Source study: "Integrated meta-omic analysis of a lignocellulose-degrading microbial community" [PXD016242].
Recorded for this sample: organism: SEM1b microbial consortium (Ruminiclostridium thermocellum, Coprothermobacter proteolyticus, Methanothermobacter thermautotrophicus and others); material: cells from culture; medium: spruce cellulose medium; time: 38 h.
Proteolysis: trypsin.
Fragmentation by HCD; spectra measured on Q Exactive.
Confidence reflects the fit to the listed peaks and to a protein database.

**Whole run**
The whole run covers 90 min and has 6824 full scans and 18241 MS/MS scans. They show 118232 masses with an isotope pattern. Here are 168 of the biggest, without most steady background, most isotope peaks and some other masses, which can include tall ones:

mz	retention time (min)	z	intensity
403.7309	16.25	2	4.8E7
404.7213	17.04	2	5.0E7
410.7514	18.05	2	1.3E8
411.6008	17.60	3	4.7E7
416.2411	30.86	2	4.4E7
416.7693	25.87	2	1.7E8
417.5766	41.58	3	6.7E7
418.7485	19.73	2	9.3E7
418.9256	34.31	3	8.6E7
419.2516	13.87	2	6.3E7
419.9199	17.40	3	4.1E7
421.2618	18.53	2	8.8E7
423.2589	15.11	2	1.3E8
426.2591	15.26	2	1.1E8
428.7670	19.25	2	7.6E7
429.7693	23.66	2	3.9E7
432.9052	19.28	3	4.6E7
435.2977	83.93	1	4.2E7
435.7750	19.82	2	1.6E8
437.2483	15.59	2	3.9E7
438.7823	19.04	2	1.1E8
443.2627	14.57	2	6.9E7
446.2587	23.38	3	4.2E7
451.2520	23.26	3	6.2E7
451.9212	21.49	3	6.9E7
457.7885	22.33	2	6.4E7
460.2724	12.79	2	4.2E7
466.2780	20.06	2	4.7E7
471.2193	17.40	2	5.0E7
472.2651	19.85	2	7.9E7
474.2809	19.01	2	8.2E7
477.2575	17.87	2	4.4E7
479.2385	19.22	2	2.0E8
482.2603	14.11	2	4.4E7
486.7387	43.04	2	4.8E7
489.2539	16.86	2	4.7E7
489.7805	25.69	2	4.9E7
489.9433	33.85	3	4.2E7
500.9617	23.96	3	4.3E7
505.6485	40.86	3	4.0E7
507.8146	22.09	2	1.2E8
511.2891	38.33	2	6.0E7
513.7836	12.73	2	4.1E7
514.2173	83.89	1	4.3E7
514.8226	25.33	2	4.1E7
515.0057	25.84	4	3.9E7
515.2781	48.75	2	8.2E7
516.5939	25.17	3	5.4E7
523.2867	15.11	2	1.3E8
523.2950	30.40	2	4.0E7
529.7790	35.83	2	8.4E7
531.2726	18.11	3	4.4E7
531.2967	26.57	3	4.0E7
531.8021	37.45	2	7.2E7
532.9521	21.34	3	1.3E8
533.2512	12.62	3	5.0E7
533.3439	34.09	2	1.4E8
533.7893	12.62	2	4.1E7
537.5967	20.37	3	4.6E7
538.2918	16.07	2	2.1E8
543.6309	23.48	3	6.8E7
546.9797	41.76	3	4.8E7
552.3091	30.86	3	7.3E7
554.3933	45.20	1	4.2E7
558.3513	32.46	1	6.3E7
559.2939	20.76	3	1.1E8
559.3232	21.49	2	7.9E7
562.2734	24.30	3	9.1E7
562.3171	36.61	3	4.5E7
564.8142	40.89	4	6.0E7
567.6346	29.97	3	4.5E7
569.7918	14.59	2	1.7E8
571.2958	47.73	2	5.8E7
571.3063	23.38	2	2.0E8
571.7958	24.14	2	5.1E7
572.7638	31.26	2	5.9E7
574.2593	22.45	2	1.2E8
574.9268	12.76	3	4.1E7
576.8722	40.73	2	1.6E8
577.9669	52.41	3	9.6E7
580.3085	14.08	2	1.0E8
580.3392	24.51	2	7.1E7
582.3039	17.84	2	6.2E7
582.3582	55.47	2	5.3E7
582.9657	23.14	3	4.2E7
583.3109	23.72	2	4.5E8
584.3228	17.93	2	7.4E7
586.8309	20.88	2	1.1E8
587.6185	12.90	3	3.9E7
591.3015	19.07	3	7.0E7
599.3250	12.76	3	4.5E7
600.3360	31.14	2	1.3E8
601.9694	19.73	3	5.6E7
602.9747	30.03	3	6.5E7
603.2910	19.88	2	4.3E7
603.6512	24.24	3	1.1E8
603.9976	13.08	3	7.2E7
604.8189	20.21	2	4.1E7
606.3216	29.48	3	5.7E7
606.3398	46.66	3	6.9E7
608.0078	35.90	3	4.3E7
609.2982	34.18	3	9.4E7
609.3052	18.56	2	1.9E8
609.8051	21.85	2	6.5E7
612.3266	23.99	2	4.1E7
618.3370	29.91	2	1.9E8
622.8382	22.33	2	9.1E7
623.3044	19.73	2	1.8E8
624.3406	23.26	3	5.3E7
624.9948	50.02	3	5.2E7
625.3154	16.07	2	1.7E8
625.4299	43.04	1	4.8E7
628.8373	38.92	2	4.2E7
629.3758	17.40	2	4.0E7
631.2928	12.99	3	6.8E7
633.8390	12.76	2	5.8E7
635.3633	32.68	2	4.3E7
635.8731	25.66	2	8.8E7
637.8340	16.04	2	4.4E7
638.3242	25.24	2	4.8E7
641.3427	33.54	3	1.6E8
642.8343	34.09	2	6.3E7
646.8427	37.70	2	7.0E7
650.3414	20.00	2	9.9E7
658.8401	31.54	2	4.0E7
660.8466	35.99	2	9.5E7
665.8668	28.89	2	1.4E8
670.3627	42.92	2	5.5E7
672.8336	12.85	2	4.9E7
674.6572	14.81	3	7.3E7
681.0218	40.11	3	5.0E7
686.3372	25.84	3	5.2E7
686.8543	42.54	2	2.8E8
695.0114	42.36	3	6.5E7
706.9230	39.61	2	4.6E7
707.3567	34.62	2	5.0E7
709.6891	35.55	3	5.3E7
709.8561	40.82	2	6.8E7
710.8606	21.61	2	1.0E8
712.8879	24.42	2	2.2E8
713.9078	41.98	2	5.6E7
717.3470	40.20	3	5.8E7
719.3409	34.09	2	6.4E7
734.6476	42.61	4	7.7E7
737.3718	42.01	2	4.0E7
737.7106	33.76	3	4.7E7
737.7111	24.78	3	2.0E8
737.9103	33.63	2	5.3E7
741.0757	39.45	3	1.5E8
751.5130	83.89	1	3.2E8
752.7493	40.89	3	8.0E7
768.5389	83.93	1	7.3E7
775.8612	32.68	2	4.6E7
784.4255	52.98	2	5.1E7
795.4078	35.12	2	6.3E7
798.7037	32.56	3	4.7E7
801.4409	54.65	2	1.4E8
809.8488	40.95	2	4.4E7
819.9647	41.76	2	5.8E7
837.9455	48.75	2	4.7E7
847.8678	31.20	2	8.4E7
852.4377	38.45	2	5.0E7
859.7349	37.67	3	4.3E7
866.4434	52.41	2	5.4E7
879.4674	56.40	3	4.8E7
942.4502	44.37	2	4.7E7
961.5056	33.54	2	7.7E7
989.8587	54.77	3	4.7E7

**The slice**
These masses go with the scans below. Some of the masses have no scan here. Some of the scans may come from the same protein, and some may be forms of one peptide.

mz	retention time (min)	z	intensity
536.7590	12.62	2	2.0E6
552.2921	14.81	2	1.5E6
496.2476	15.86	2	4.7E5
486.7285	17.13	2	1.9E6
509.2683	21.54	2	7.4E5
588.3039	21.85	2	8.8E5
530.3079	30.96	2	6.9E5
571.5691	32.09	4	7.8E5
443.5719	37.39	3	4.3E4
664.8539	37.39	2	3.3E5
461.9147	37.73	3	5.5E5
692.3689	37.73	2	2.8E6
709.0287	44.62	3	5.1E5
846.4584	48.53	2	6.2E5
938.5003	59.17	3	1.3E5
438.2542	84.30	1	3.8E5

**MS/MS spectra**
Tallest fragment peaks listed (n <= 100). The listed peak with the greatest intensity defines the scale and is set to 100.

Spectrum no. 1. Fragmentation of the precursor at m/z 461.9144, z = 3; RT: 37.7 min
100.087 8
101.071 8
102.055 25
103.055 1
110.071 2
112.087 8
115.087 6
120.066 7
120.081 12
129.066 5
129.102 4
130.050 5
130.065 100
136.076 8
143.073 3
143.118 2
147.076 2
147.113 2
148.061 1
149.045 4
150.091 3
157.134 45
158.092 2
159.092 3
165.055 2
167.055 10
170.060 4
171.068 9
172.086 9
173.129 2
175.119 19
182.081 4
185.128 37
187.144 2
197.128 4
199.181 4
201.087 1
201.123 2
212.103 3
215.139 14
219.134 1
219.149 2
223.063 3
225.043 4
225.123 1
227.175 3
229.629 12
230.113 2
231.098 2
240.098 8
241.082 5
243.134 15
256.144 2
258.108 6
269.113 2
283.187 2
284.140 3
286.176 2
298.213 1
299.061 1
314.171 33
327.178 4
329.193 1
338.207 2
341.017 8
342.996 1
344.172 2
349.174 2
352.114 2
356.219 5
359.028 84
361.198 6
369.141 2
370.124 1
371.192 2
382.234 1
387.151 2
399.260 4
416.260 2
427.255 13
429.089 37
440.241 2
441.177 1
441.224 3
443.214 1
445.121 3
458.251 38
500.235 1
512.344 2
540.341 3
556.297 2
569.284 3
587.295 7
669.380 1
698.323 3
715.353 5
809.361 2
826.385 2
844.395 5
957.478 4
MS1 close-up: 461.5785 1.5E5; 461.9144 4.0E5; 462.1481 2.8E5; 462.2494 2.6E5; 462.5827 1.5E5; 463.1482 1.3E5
Peak annotations: 175.119 y1; 361.198 y2; 458.251 y3; 229.629 y3²⁺; 587.295 y4; 715.353 y5; 844.395 y6; 957.478 y7; 185.128 b2; 314.171 b3; 427.255 b4; 540.341 b5; 669.380 b6; 158.092 y1-NH3; 344.172 y2-NH3; 440.241 y3-H2O; 441.224 y3-NH3; 569.284 y4-H2O; 698.323 y5-NH3; 349.174 y5-H2O²⁺; 826.385 y6-H2O; 157.134 a2; 286.176 a3; 399.260 a4; 512.344 a5; 338.207 LEI-H2O internal; 356.219 LEI internal; 369.141 EQE-H2O internal; 371.192 IEQ internal; 387.151 EQE internal; 500.235 IEQE internal; 101.071 imm. Q; 102.055 imm. E; 112.087 imm. R-NH3; 159.092 imm. W
Candidate peptides:
1. ALEIIEQEPWR | 99%

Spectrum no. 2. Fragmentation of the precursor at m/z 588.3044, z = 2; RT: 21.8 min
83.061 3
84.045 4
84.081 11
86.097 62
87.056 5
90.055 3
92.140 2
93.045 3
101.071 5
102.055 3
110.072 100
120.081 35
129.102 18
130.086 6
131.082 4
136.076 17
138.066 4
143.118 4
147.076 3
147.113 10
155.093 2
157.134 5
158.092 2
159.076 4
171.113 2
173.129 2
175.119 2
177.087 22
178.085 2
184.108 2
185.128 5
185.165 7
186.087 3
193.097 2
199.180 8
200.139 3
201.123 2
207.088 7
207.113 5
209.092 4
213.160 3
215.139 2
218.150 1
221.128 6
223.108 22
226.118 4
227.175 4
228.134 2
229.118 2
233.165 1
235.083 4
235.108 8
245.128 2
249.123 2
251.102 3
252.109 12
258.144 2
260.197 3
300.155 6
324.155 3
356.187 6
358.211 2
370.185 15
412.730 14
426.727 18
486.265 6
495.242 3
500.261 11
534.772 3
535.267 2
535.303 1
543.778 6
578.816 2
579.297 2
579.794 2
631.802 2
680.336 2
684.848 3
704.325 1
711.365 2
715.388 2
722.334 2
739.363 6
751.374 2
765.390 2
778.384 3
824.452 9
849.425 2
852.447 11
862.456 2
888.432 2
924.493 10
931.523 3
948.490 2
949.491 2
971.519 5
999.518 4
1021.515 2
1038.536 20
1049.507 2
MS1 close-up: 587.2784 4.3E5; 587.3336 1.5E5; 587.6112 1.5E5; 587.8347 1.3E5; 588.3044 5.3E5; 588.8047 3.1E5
Peak annotations: 90.055 y1; 177.087 y2; 324.155 y3; 924.493 y8; 1038.536 y9; 252.109 b2; 495.242 b4; 739.363 b6; 370.185 b6²⁺; 852.447 b7; 426.727 b7²⁺; 999.518 b8; 500.261 b8²⁺; 543.778 b9²⁺; 159.076 y2-H2O; 1021.515 y9-NH3; 235.083 b2-NH3; 722.334 b6-NH3; 534.772 b9-H2O²⁺; 535.267 b9-NH3²⁺; 711.365 a6; 824.452 a7; 971.519 a8; 579.297 prec-H2O²⁺; 579.794 prec-NH3²⁺; 207.113 FS-CO internal; 235.108 FS internal; 245.128 PF internal; 358.211 PFI internal; 86.097 imm. L/I; 87.056 imm. N; 110.072 imm. H; 120.081 imm. F
Candidate peptides:
1. HNSRPFIFSA | 99%

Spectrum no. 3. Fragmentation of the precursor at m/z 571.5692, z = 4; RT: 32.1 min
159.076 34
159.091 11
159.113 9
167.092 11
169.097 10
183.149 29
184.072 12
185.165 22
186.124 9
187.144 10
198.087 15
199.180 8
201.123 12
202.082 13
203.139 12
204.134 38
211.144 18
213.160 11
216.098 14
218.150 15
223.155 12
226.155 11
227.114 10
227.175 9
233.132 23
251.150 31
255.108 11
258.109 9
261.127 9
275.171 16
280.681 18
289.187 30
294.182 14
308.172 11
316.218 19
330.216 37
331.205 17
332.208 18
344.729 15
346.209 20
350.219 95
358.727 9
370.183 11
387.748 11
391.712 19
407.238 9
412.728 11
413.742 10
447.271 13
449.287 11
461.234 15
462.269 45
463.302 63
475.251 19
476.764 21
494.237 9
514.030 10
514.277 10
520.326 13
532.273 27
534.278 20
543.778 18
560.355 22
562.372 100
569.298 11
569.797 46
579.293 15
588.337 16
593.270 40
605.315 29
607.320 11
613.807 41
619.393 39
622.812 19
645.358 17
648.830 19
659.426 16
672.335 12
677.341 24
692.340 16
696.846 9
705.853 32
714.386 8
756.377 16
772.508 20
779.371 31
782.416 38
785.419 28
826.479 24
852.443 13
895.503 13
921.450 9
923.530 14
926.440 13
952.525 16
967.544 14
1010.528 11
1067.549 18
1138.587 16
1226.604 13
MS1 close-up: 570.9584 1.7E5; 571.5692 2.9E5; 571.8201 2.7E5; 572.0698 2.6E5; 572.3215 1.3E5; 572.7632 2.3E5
Peak annotations: 826.479 y9; 413.742 y9²⁺; 923.530 y10; 462.269 y10²⁺; 370.183 b6²⁺; 852.443 b7; 543.778 b9²⁺; 579.293 b10²⁺; 622.812 b11²⁺; 1067.549 b21²⁺; 1226.604 b11-H2O; 613.807 b11-H2O²⁺
Candidate peptides:
1. HNSRPFIFSASIPPANAAAALK with an M+3 precursor | 70%

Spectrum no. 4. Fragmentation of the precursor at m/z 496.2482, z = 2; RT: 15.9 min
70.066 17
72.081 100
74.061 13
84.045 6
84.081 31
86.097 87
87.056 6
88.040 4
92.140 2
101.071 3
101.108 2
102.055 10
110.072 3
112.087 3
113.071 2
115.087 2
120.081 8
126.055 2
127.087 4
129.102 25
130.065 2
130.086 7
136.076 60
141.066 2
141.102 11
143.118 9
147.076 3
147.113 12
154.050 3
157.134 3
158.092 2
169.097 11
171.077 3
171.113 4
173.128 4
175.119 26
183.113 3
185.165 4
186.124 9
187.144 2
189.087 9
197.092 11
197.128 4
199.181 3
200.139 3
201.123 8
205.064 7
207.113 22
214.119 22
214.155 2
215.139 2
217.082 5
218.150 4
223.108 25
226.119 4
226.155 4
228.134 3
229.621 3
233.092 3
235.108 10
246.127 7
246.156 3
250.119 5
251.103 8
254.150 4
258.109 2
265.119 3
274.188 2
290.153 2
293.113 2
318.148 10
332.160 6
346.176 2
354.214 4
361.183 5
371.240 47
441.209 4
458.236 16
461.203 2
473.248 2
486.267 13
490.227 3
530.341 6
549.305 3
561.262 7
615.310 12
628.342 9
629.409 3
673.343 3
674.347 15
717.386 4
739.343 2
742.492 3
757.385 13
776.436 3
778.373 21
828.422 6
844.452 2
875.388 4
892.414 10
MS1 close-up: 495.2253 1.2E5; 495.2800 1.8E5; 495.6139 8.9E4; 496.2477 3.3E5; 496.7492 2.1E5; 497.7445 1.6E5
Peak annotations: 175.119 y1; 274.188 y2; 371.240 y3; 486.267 y4; 615.310 y5; 778.373 y6; 892.414 y7; 214.119 b2; 158.092 y1-NH3; 354.214 y3-NH3; 875.388 y7-NH3; 197.092 b2-NH3; 186.124 a2; 70.066 imm. P; 72.081 imm. V; 84.045 imm. E-H2O; 87.056 imm. N; 88.040 imm. D; 102.055 imm. E; 112.087 imm. R-NH3; 136.076 imm. Y
Candidate peptides:
1. VNYEDPVR | 99%

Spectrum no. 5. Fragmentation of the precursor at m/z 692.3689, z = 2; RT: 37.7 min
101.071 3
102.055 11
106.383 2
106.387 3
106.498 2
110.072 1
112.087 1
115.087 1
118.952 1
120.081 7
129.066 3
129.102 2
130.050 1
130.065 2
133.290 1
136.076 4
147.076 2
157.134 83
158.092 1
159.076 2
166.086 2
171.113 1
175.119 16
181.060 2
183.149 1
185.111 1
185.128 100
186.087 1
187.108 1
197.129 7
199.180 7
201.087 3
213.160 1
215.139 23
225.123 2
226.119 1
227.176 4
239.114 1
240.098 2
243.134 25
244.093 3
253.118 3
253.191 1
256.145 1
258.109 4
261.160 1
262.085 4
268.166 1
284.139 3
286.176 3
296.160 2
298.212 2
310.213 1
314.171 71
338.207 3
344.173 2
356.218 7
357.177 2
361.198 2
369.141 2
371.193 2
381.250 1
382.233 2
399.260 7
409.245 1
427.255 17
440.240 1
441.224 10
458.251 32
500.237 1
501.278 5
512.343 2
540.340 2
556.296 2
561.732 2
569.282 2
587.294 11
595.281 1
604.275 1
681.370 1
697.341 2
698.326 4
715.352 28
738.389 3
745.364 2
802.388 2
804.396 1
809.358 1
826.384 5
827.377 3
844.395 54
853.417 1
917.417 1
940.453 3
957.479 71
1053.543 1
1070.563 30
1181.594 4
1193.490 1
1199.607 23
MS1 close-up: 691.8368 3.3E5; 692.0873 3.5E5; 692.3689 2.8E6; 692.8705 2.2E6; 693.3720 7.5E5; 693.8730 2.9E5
The same neutral mass as scan 1, in a different charge state and at about the same time. Recurring here: that scan's b5, y1, y2, y3, y4, y5, y6 and y7.
Peak annotations: 175.119 y1; 361.198 y2; 458.251 y3; 587.294 y4; 715.352 y5; 844.395 y6; 957.479 y7; 1070.563 y8; 1199.607 y9; 185.128 b2; 314.171 b3; 427.255 b4; 540.340 b5; 158.092 y1-NH3; 344.173 y2-NH3; 440.240 y3-H2O; 441.224 y3-NH3; 569.282 y4-H2O; 697.341 y5-H2O; 698.326 y5-NH3; 826.384 y6-H2O; 940.453 y7-NH3; 1053.543 y8-NH3; 1181.594 y9-H2O; 296.160 b3-H2O; 409.245 b4-H2O; 157.134 a2; 286.176 a3; 399.260 a4; 512.343 a5; 199.180 II-CO internal; 215.139 LE-CO internal; 225.123 LE-H2O internal; 227.176 II internal; 240.098 EQ-H2O internal; 243.134 LE internal; 256.145 PW-CO internal; 258.109 EQ internal; 284.139 PW internal; 338.207 LEI-H2O internal; 356.218 LEI internal; 371.193 IEQ internal; 500.237 IEQE internal; 101.071 imm. Q; 102.055 imm. E; 112.087 imm. R-NH3
Candidate peptides:
1. ALEIIEQEPWR | 99%

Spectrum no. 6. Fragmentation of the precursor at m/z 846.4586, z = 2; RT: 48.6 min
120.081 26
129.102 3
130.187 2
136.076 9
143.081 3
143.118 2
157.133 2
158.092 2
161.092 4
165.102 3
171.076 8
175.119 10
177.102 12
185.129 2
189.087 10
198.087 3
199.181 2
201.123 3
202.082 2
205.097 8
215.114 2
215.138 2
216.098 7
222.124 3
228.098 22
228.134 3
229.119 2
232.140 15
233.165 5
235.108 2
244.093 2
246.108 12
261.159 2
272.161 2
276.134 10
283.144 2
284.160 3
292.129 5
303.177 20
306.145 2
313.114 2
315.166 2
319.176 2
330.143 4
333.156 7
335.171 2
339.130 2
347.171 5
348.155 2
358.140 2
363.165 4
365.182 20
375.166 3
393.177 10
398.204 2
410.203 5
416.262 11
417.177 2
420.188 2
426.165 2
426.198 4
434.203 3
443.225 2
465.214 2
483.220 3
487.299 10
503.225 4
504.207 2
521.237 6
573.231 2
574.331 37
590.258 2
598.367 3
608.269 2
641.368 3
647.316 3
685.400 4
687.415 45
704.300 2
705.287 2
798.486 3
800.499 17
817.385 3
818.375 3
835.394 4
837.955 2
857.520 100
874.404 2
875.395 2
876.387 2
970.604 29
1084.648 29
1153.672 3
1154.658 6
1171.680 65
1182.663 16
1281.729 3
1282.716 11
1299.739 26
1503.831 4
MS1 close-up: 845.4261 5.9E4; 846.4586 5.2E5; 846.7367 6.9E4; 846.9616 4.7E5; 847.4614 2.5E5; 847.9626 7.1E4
Peak annotations: 175.119 y1; 232.140 y2; 303.177 y3; 416.262 y4; 487.299 y5; 574.331 y6; 687.415 y7; 800.499 y8; 857.520 y9; 970.604 y10; 1084.648 y11; 1171.680 y12; 1299.739 y13; 1503.831 y15; 189.087 b2; 246.108 b3; 393.177 b4; 521.237 b5; 608.269 b6; 835.394 b8; 158.092 y1-NH3; 215.114 y2-NH3; 1153.672 y12-H2O; 1154.658 y12-NH3; 1281.729 y13-H2O; 1282.716 y13-NH3; 641.368 y13-H2O²⁺; 171.076 b2-H2O; 228.098 b3-H2O; 375.166 b4-H2O; 503.225 b5-H2O; 504.207 b5-NH3; 590.258 b6-H2O; 704.300 b7-H2O; 705.287 b7-NH3; 817.385 b8-H2O; 818.375 b8-NH3; 874.404 b9-H2O; 875.395 b9-NH3; 161.092 a2; 365.182 a4; 157.133 AL-CO internal; 177.102 GF-CO internal; 185.129 AL internal; 198.087 QS-H2O internal; 201.123 IS internal; 202.082 SN internal; 205.097 GF internal; 216.098 QS internal; 228.134 NL internal; 272.161 ISA internal; 276.134 FQ internal; 306.145 TGF internal; 315.166 SNL internal; 330.143 QSN internal; 333.156 GFQ internal; 363.165 FQS internal; 420.188 GFQS internal; 434.203 TGFQ internal; 443.225 QSNL internal; 120.081 imm. F
Candidate peptides:
1. STGFQSNLGIISALAGR | 99%

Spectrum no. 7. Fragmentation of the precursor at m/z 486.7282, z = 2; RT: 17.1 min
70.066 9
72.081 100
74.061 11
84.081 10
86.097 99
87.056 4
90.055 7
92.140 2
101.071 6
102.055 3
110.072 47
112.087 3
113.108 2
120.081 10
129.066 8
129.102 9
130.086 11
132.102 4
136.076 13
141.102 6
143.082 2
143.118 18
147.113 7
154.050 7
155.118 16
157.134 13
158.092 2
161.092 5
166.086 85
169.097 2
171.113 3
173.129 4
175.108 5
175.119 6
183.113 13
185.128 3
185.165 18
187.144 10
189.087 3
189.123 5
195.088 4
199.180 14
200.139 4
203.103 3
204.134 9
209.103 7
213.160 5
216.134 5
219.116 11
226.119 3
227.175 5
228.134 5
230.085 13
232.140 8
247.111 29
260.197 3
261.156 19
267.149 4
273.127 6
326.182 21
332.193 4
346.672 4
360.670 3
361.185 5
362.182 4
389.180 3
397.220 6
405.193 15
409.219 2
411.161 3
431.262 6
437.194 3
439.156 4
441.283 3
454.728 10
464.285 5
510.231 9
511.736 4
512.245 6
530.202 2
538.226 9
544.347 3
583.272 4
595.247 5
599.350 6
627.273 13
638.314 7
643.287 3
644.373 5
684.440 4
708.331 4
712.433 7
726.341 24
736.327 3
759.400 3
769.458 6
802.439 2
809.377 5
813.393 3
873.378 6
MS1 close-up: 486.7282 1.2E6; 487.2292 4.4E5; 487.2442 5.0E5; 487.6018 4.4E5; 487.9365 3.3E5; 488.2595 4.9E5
Peak annotations: 132.102 y1; 189.123 y2; 326.182 y3; 397.220 y4; 512.245 y5; 627.273 y6; 726.341 y7; 873.378 y8; 437.194 y8²⁺; 247.111 b2; 171.113 y2-H2O; 708.331 y7-H2O; 809.377 y8-CH4SO; 405.193 y8-CH4SO²⁺; 183.113 b2-CH4SO; 583.272 b6-CH4SO; 219.116 a2; 454.728 prec-CH4SO²⁺; 439.156 DDAH internal; 72.081 imm. V; 86.097 imm. L/I; 110.072 imm. H
Candidate peptides:
1. VM(+15.99)VDDAHGL | 99%

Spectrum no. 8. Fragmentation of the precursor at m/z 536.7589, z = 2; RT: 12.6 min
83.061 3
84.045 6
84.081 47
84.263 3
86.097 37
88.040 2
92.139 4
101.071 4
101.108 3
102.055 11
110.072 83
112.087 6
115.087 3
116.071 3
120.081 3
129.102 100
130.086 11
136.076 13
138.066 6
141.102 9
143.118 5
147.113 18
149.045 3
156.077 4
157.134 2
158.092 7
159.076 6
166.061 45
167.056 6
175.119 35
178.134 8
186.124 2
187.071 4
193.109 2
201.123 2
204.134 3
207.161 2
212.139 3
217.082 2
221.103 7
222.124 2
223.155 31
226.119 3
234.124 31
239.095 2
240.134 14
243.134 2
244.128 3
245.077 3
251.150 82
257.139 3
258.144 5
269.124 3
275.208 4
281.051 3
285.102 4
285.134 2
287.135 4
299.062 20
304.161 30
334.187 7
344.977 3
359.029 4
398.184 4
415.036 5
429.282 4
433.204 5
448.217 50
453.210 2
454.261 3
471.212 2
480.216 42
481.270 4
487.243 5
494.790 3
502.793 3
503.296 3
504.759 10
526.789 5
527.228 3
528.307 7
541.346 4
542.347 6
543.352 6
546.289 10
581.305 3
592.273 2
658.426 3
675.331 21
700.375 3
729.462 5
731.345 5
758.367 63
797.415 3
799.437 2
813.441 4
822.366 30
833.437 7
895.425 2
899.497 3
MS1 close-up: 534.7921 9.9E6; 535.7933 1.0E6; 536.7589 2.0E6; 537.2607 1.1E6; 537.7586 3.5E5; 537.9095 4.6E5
Peak annotations: 175.119 y1; 304.161 y2; 433.204 y3; 546.289 y4; 675.331 y5; 822.366 y6; 480.216 y7²⁺; 251.150 b2; 398.184 b3; 527.228 b4; 158.092 y1-NH3; 287.135 y2-NH3; 758.367 y6-CH4SO; 895.425 y7-CH4SO; 448.217 y7-CH4SO²⁺; 471.212 y7-H2O²⁺; 334.187 b3-CH4SO; 223.155 a2; 504.759 prec-CH4SO²⁺; 84.045 imm. E-H2O; 86.097 imm. L/I; 102.055 imm. E; 110.072 imm. H; 112.087 imm. R-NH3
Candidate peptides:
1. LHM(+15.99)ELEER | 99%

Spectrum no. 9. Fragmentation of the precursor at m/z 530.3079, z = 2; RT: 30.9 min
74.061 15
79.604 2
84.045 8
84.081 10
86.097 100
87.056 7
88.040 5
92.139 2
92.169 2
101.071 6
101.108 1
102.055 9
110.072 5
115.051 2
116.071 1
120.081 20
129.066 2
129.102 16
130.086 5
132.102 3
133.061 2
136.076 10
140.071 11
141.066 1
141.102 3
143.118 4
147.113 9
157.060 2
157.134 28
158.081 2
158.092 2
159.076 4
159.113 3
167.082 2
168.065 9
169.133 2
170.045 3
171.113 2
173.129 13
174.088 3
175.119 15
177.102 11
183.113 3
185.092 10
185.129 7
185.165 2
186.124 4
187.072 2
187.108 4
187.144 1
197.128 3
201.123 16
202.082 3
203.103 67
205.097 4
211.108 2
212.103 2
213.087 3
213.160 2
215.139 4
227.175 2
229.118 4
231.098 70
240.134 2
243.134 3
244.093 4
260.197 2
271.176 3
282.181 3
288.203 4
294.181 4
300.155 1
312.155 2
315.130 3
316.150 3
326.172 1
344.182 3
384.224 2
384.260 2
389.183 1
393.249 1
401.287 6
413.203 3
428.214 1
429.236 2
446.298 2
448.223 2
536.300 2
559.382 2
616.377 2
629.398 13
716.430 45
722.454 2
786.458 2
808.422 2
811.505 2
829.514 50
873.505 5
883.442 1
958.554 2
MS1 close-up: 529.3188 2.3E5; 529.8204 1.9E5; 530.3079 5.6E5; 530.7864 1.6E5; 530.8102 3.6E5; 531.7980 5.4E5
Peak annotations: 175.119 y1; 288.203 y2; 401.287 y3; 629.398 y5; 716.430 y6; 829.514 y7; 958.554 y8; 231.098 b2; 344.182 b3; 158.092 y1-NH3; 271.176 y2-NH3; 384.260 y3-NH3; 811.505 y7-H2O; 213.087 b2-H2O; 326.172 b3-H2O; 413.203 b4-H2O; 74.061 a1; 203.103 a2; 173.129 IS-CO internal; 183.113 IS-H2O internal; 201.123 IS internal; 215.139 EI-CO internal; 227.175 II internal; 229.118 DI internal; 243.134 EI internal; 316.150 ISD internal; 429.236 ISDI internal; 84.045 imm. E-H2O; 86.097 imm. L/I; 88.040 imm. D; 102.055 imm. E
Candidate peptides:
1. TEISDIILR | 98%

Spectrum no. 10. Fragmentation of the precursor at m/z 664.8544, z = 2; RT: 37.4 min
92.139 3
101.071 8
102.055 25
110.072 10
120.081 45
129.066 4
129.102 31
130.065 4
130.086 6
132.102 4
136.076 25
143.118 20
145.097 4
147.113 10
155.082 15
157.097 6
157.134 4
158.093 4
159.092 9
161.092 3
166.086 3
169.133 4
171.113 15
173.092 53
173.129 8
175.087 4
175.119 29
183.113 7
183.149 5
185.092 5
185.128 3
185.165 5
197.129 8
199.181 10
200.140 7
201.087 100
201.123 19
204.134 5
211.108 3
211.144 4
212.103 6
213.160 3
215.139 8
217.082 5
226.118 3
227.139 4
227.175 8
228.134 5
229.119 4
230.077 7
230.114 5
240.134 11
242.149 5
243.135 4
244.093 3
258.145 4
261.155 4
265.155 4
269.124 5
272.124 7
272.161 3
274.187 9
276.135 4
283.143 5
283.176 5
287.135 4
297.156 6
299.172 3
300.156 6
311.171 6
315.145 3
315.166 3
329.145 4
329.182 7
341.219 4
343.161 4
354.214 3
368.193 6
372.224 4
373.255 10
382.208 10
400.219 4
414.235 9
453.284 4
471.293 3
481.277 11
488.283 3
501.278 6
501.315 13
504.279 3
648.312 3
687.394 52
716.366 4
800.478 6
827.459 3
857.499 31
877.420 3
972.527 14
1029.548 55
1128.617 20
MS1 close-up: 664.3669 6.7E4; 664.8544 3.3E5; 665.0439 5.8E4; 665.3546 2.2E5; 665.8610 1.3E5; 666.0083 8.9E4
Peak annotations: 175.119 y1; 274.187 y2; 373.255 y3; 501.315 y4; 687.394 y5; 800.478 y6; 857.499 y7; 972.527 y8; 1029.548 y9; 1128.617 y10; 201.087 b2; 300.156 b3; 158.093 y1-NH3; 173.092 a2; 272.161 a3; 129.102 VG-CO internal; 143.118 GI-CO internal; 157.097 VG internal; 171.113 GI internal; 200.140 QV-CO internal; 201.123 EV-CO internal; 211.108 EV-H2O internal; 228.134 QV internal; 229.119 EV internal; 230.077 GDG internal; 272.124 VGD internal; 315.145 WQ internal; 329.145 VGDG internal; 343.161 GDGI internal; 101.071 imm. Q; 102.055 imm. E; 159.092 imm. W
Candidate peptides:
1. AEVGDGIWQVVR | 99%

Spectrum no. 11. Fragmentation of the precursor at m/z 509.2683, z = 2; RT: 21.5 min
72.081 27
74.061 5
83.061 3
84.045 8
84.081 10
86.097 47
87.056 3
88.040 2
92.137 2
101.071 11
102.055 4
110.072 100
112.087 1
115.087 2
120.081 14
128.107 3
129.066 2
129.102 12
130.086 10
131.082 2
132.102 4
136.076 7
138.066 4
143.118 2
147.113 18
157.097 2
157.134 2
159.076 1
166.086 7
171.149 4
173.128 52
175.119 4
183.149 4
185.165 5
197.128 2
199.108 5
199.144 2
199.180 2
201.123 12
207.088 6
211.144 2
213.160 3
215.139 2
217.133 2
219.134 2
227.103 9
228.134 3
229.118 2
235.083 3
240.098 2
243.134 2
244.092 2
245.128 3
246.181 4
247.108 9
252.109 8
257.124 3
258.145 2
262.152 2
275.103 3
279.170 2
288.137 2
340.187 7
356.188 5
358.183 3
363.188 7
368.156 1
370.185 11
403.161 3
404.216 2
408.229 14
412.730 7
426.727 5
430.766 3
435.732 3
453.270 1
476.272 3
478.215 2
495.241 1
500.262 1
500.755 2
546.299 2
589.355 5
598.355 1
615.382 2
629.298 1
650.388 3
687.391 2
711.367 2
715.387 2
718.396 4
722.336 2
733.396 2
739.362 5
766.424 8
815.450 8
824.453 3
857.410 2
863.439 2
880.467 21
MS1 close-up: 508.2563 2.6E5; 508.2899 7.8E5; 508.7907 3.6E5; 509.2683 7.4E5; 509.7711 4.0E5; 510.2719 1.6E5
Relative to scan 2, the neutral mass is about 158.07 Da lighter. Recurring here: scan 2's b2, b4, b6, b6²⁺ and b7²⁺. Moved by the same mass: scan 2's y3 to 166.086 (y1 here), y8 to 766.424 (y6 here), y9 to 880.467 (y7 here).
Peak annotations: 166.086 y1; 279.170 y2; 766.424 y6; 880.467 y7; 252.109 b2; 495.241 b4; 739.362 b6; 370.185 b6²⁺; 426.727 b7²⁺; 408.229 y3-H2O; 863.439 y7-NH3; 235.083 b2-NH3; 478.215 b4-NH3; 288.137 b5-NH3²⁺; 722.336 b6-NH3; 711.367 a6; 500.262 prec-H2O²⁺; 500.755 prec-NH3²⁺; 358.183 NSR internal; 86.097 imm. L/I; 87.056 imm. N; 110.072 imm. H; 112.087 imm. R-NH3; 120.081 imm. F
Candidate peptides:
1. HNSRPFIF | 95%

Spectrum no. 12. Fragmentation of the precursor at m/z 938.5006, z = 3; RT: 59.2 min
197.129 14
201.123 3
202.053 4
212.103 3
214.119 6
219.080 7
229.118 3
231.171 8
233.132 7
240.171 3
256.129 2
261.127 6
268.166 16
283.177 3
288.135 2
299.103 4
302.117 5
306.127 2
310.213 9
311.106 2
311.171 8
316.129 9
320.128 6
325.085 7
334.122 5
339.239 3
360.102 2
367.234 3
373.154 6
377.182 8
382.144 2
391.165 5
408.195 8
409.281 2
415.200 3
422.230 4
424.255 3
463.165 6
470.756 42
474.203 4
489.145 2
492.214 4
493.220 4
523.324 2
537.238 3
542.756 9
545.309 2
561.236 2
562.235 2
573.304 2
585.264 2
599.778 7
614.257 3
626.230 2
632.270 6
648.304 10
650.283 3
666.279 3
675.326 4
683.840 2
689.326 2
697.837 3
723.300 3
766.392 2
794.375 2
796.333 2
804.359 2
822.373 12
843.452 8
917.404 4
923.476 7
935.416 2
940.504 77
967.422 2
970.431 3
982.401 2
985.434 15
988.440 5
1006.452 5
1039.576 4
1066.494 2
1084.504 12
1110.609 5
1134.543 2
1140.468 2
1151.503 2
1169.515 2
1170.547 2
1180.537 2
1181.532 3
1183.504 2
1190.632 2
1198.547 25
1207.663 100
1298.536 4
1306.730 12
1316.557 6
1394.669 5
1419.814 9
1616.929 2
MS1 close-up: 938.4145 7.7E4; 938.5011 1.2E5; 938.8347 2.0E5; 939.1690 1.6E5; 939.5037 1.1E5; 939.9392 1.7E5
Peak annotations: 843.452 y7; 422.230 y7²⁺; 940.504 y8; 470.756 y8²⁺; 1039.576 y9; 1110.609 y10; 1207.663 y11; 1306.730 y12; 1419.814 y13; 261.127 b2; 408.195 b3; 537.238 b4; 666.279 b5; 723.300 b6; 822.373 b7; 985.434 b8; 1084.504 b9; 1198.547 b10; 1394.669 b12; 923.476 y8-NH3; 1190.632 y11-NH3; 197.129 b2-CH4SO; 804.359 b7-H2O; 967.422 b8-H2O; 1066.494 b9-H2O; 1134.543 b10-CH4SO; 1180.537 b10-H2O; 233.132 a2; 794.375 a7; 1170.547 a10; 212.103 NP internal; 214.119 VN internal; 268.166 VPA internal; 310.213 PVI internal; 311.171 VNP internal; 367.234 VPAV internal; 377.182 YVN internal; 409.281 PVIV internal; 424.255 NPVI internal
Candidate peptides:
1. M(+15.99)LFEEGVYVNPVIVPAVPPGQC(+57.02)LLR | 99%

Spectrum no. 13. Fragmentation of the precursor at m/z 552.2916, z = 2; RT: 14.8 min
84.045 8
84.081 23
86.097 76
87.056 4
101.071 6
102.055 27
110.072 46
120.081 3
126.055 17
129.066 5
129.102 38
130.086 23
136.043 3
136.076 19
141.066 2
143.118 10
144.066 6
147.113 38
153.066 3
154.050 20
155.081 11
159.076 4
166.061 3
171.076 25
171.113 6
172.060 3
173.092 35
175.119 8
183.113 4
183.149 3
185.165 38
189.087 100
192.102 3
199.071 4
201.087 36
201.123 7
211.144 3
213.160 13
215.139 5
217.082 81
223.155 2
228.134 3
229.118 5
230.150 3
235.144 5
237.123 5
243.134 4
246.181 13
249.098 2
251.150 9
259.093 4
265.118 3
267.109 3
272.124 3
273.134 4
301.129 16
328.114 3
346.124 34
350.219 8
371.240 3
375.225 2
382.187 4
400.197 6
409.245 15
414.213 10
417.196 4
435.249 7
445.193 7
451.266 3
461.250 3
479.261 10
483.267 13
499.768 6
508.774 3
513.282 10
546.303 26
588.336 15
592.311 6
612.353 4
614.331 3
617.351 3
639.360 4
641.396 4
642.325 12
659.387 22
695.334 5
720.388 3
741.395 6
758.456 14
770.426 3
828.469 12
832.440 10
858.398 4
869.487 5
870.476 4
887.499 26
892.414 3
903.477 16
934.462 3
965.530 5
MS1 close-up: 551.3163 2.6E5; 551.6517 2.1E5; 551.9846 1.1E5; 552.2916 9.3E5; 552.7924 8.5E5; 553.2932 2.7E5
Peak annotations: 147.113 y1; 246.181 y2; 409.245 y3; 546.303 y4; 659.387 y5; 758.456 y6; 887.499 y7; 508.774 y8²⁺; 217.082 b2; 346.124 b3; 445.193 b4; 695.334 b6; 858.398 b7; 129.102 y1-H2O; 130.086 y1-NH3; 869.487 y7-H2O; 870.476 y7-NH3; 435.249 y7-H2O²⁺; 499.768 y8-H2O²⁺; 199.071 b2-H2O; 328.114 b3-H2O; 189.087 a2; 417.196 a4; 185.165 VI-CO internal; 201.123 EV-CO internal; 213.160 VI internal; 223.155 IH-CO internal; 229.118 EV internal; 251.150 IH internal; 259.093 EE internal; 273.134 HY-CO internal; 301.129 HY internal; 350.219 VIH internal; 400.197 HYV internal; 414.213 IHY internal; 479.261 EVIH internal; 513.282 VIHY internal; 84.045 imm. E-H2O; 84.081 imm. K-NH3; 86.097 imm. L/I; 102.055 imm. E; 110.072 imm. H; 136.076 imm. Y
Candidate peptides:
1. SEEVIHYVK | 99%

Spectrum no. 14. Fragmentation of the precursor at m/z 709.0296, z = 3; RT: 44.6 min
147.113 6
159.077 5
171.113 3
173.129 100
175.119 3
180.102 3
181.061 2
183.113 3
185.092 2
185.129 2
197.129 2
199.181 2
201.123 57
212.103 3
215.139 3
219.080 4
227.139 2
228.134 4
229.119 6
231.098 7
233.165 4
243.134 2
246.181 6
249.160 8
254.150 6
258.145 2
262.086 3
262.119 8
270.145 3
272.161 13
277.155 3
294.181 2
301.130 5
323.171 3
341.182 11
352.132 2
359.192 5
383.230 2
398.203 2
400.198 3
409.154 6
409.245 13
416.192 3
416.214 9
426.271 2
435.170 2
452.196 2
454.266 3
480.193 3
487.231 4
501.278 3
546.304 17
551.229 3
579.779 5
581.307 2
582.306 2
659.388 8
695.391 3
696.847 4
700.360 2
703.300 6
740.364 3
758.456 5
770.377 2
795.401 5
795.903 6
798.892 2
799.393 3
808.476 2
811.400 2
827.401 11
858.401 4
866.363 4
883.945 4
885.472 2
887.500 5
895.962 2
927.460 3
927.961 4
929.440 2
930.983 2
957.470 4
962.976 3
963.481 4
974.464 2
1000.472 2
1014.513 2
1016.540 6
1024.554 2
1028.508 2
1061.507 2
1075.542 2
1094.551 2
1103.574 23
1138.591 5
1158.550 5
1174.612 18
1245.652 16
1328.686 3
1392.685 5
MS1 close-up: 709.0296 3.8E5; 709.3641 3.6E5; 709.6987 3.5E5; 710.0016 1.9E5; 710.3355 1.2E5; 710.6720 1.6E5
Compared with scan 13, the neutral mass is about 1021.50 Da heavier. Recurring here: that scan's y1, y2, y3, y4, y5, y6 and y7.
Peak annotations: 147.113 y1; 246.181 y2; 409.245 y3; 546.304 y4; 659.388 y5; 758.456 y6; 887.500 y7; 1016.540 y8; 1103.574 y9; 1174.612 y10; 1245.652 y11; 1392.685 y12; 696.847 y12²⁺; 770.377 y13²⁺; 798.892 y14²⁺; 827.401 y15²⁺; 883.945 y16²⁺; 927.460 y17²⁺; 962.976 y18²⁺; 201.123 b2; 272.161 b3; 359.192 b4; 1328.686 y12-CH4SO; 795.401 y15-CH4SO²⁺; 930.983 y18-CH4SO²⁺; 183.113 b2-H2O; 254.150 b3-H2O; 341.182 b4-H2O; 454.266 b5-H2O; 173.129 a2; 159.077 AS internal; 171.113 LG internal; 185.129 LA internal; 219.080 M(+15.99)A internal; 228.134 LGG internal; 229.119 EV internal; 258.145 SLG internal; 262.119 GGF internal; 301.130 HY internal; 352.132 GFM(+15.99) internal; 400.198 HYV internal; 409.154 GGFM(+15.99) internal; 795.903 y15-CH4SO²⁺ 13C; 799.393 y14²⁺ 13C; 927.961 y17²⁺ 13C; 963.481 y18²⁺ 13C
Candidate peptides:
1. SLASLGGFM(+15.99)AASEEVIHYVK | 99%

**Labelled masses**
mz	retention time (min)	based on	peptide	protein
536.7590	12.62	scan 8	LHM(+15.99)ELEER	Putative 8-amino-7-oxononanoate synthase/2-amino-3-ketobutyrate coenzyme A ligase (L7VM73)
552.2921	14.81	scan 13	SEEVIHYVK	Putative 8-amino-7-oxononanoate synthase/2-amino-3-ketobutyrate coenzyme A ligase (L7VM73)
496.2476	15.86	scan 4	VNYEDPVR	mcrA
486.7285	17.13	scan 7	VM(+15.99)VDDAHGL	Putative 8-amino-7-oxononanoate synthase/2-amino-3-ketobutyrate coenzyme A ligase (L7VM73)
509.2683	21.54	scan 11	HNSRPFIF	Putative 8-amino-7-oxononanoate synthase/2-amino-3-ketobutyrate coenzyme A ligase (L7VM73)
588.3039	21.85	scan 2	HNSRPFIFSA	Putative 8-amino-7-oxononanoate synthase/2-amino-3-ketobutyrate coenzyme A ligase (L7VM73)
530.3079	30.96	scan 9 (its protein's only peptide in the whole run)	TEISDIILR	rimO (rests on one peptide)
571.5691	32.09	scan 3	HNSRPFIFSASIPPANAAAALK with an M+3 precursor (uncertain)	Putative 8-amino-7-oxononanoate synthase/2-amino-3-ketobutyrate coenzyme A ligase (L7VM73), if the peptide is right
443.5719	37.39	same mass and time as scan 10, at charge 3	AEVGDGIWQVVR	mcrA
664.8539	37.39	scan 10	AEVGDGIWQVVR	mcrA
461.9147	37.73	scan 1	ALEIIEQEPWR	Putative 8-amino-7-oxononanoate synthase/2-amino-3-ketobutyrate coenzyme A ligase (L7VM73)
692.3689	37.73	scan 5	ALEIIEQEPWR	Putative 8-amino-7-oxononanoate synthase/2-amino-3-ketobutyrate coenzyme A ligase (L7VM73)
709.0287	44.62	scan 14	SLASLGGFM(+15.99)AASEEVIHYVK	Putative 8-amino-7-oxononanoate synthase/2-amino-3-ketobutyrate coenzyme A ligase (L7VM73)
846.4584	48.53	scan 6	STGFQSNLGIISALAGR	Putative 8-amino-7-oxononanoate synthase/2-amino-3-ketobutyrate coenzyme A ligase (L7VM73)
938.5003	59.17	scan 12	M(+15.99)LFEEGVYVNPVIVPAVPPGQC(+57.02)LLR	Putative 8-amino-7-oxononanoate synthase/2-amino-3-ketobutyrate coenzyme A ligase (L7VM73)
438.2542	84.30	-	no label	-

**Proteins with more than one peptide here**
- Scans 1, 2, 5, 6, 7, 8, 11, 12, 13 and 14: 9 peptides of Putative 8-amino-7-oxononanoate synthase/2-amino-3-ketobutyrate coenzyme A ligase (Cst_c23550, L7VM73, Thermoclostridium stercorarium). These scans cover residues 87-94, 108-124, 204-212, 242-271, 284-294 and 340-364 of its 401 residues. Scan 3 may belong here too.
- Scans 4 and 10: 2 peptides of Methyl-coenzyme M reductase subunit alpha (mcrA, O27232, Methanothermobacter thermautotrophicus). These scans cover residues 198-209 and 295-302 of its 550 residues.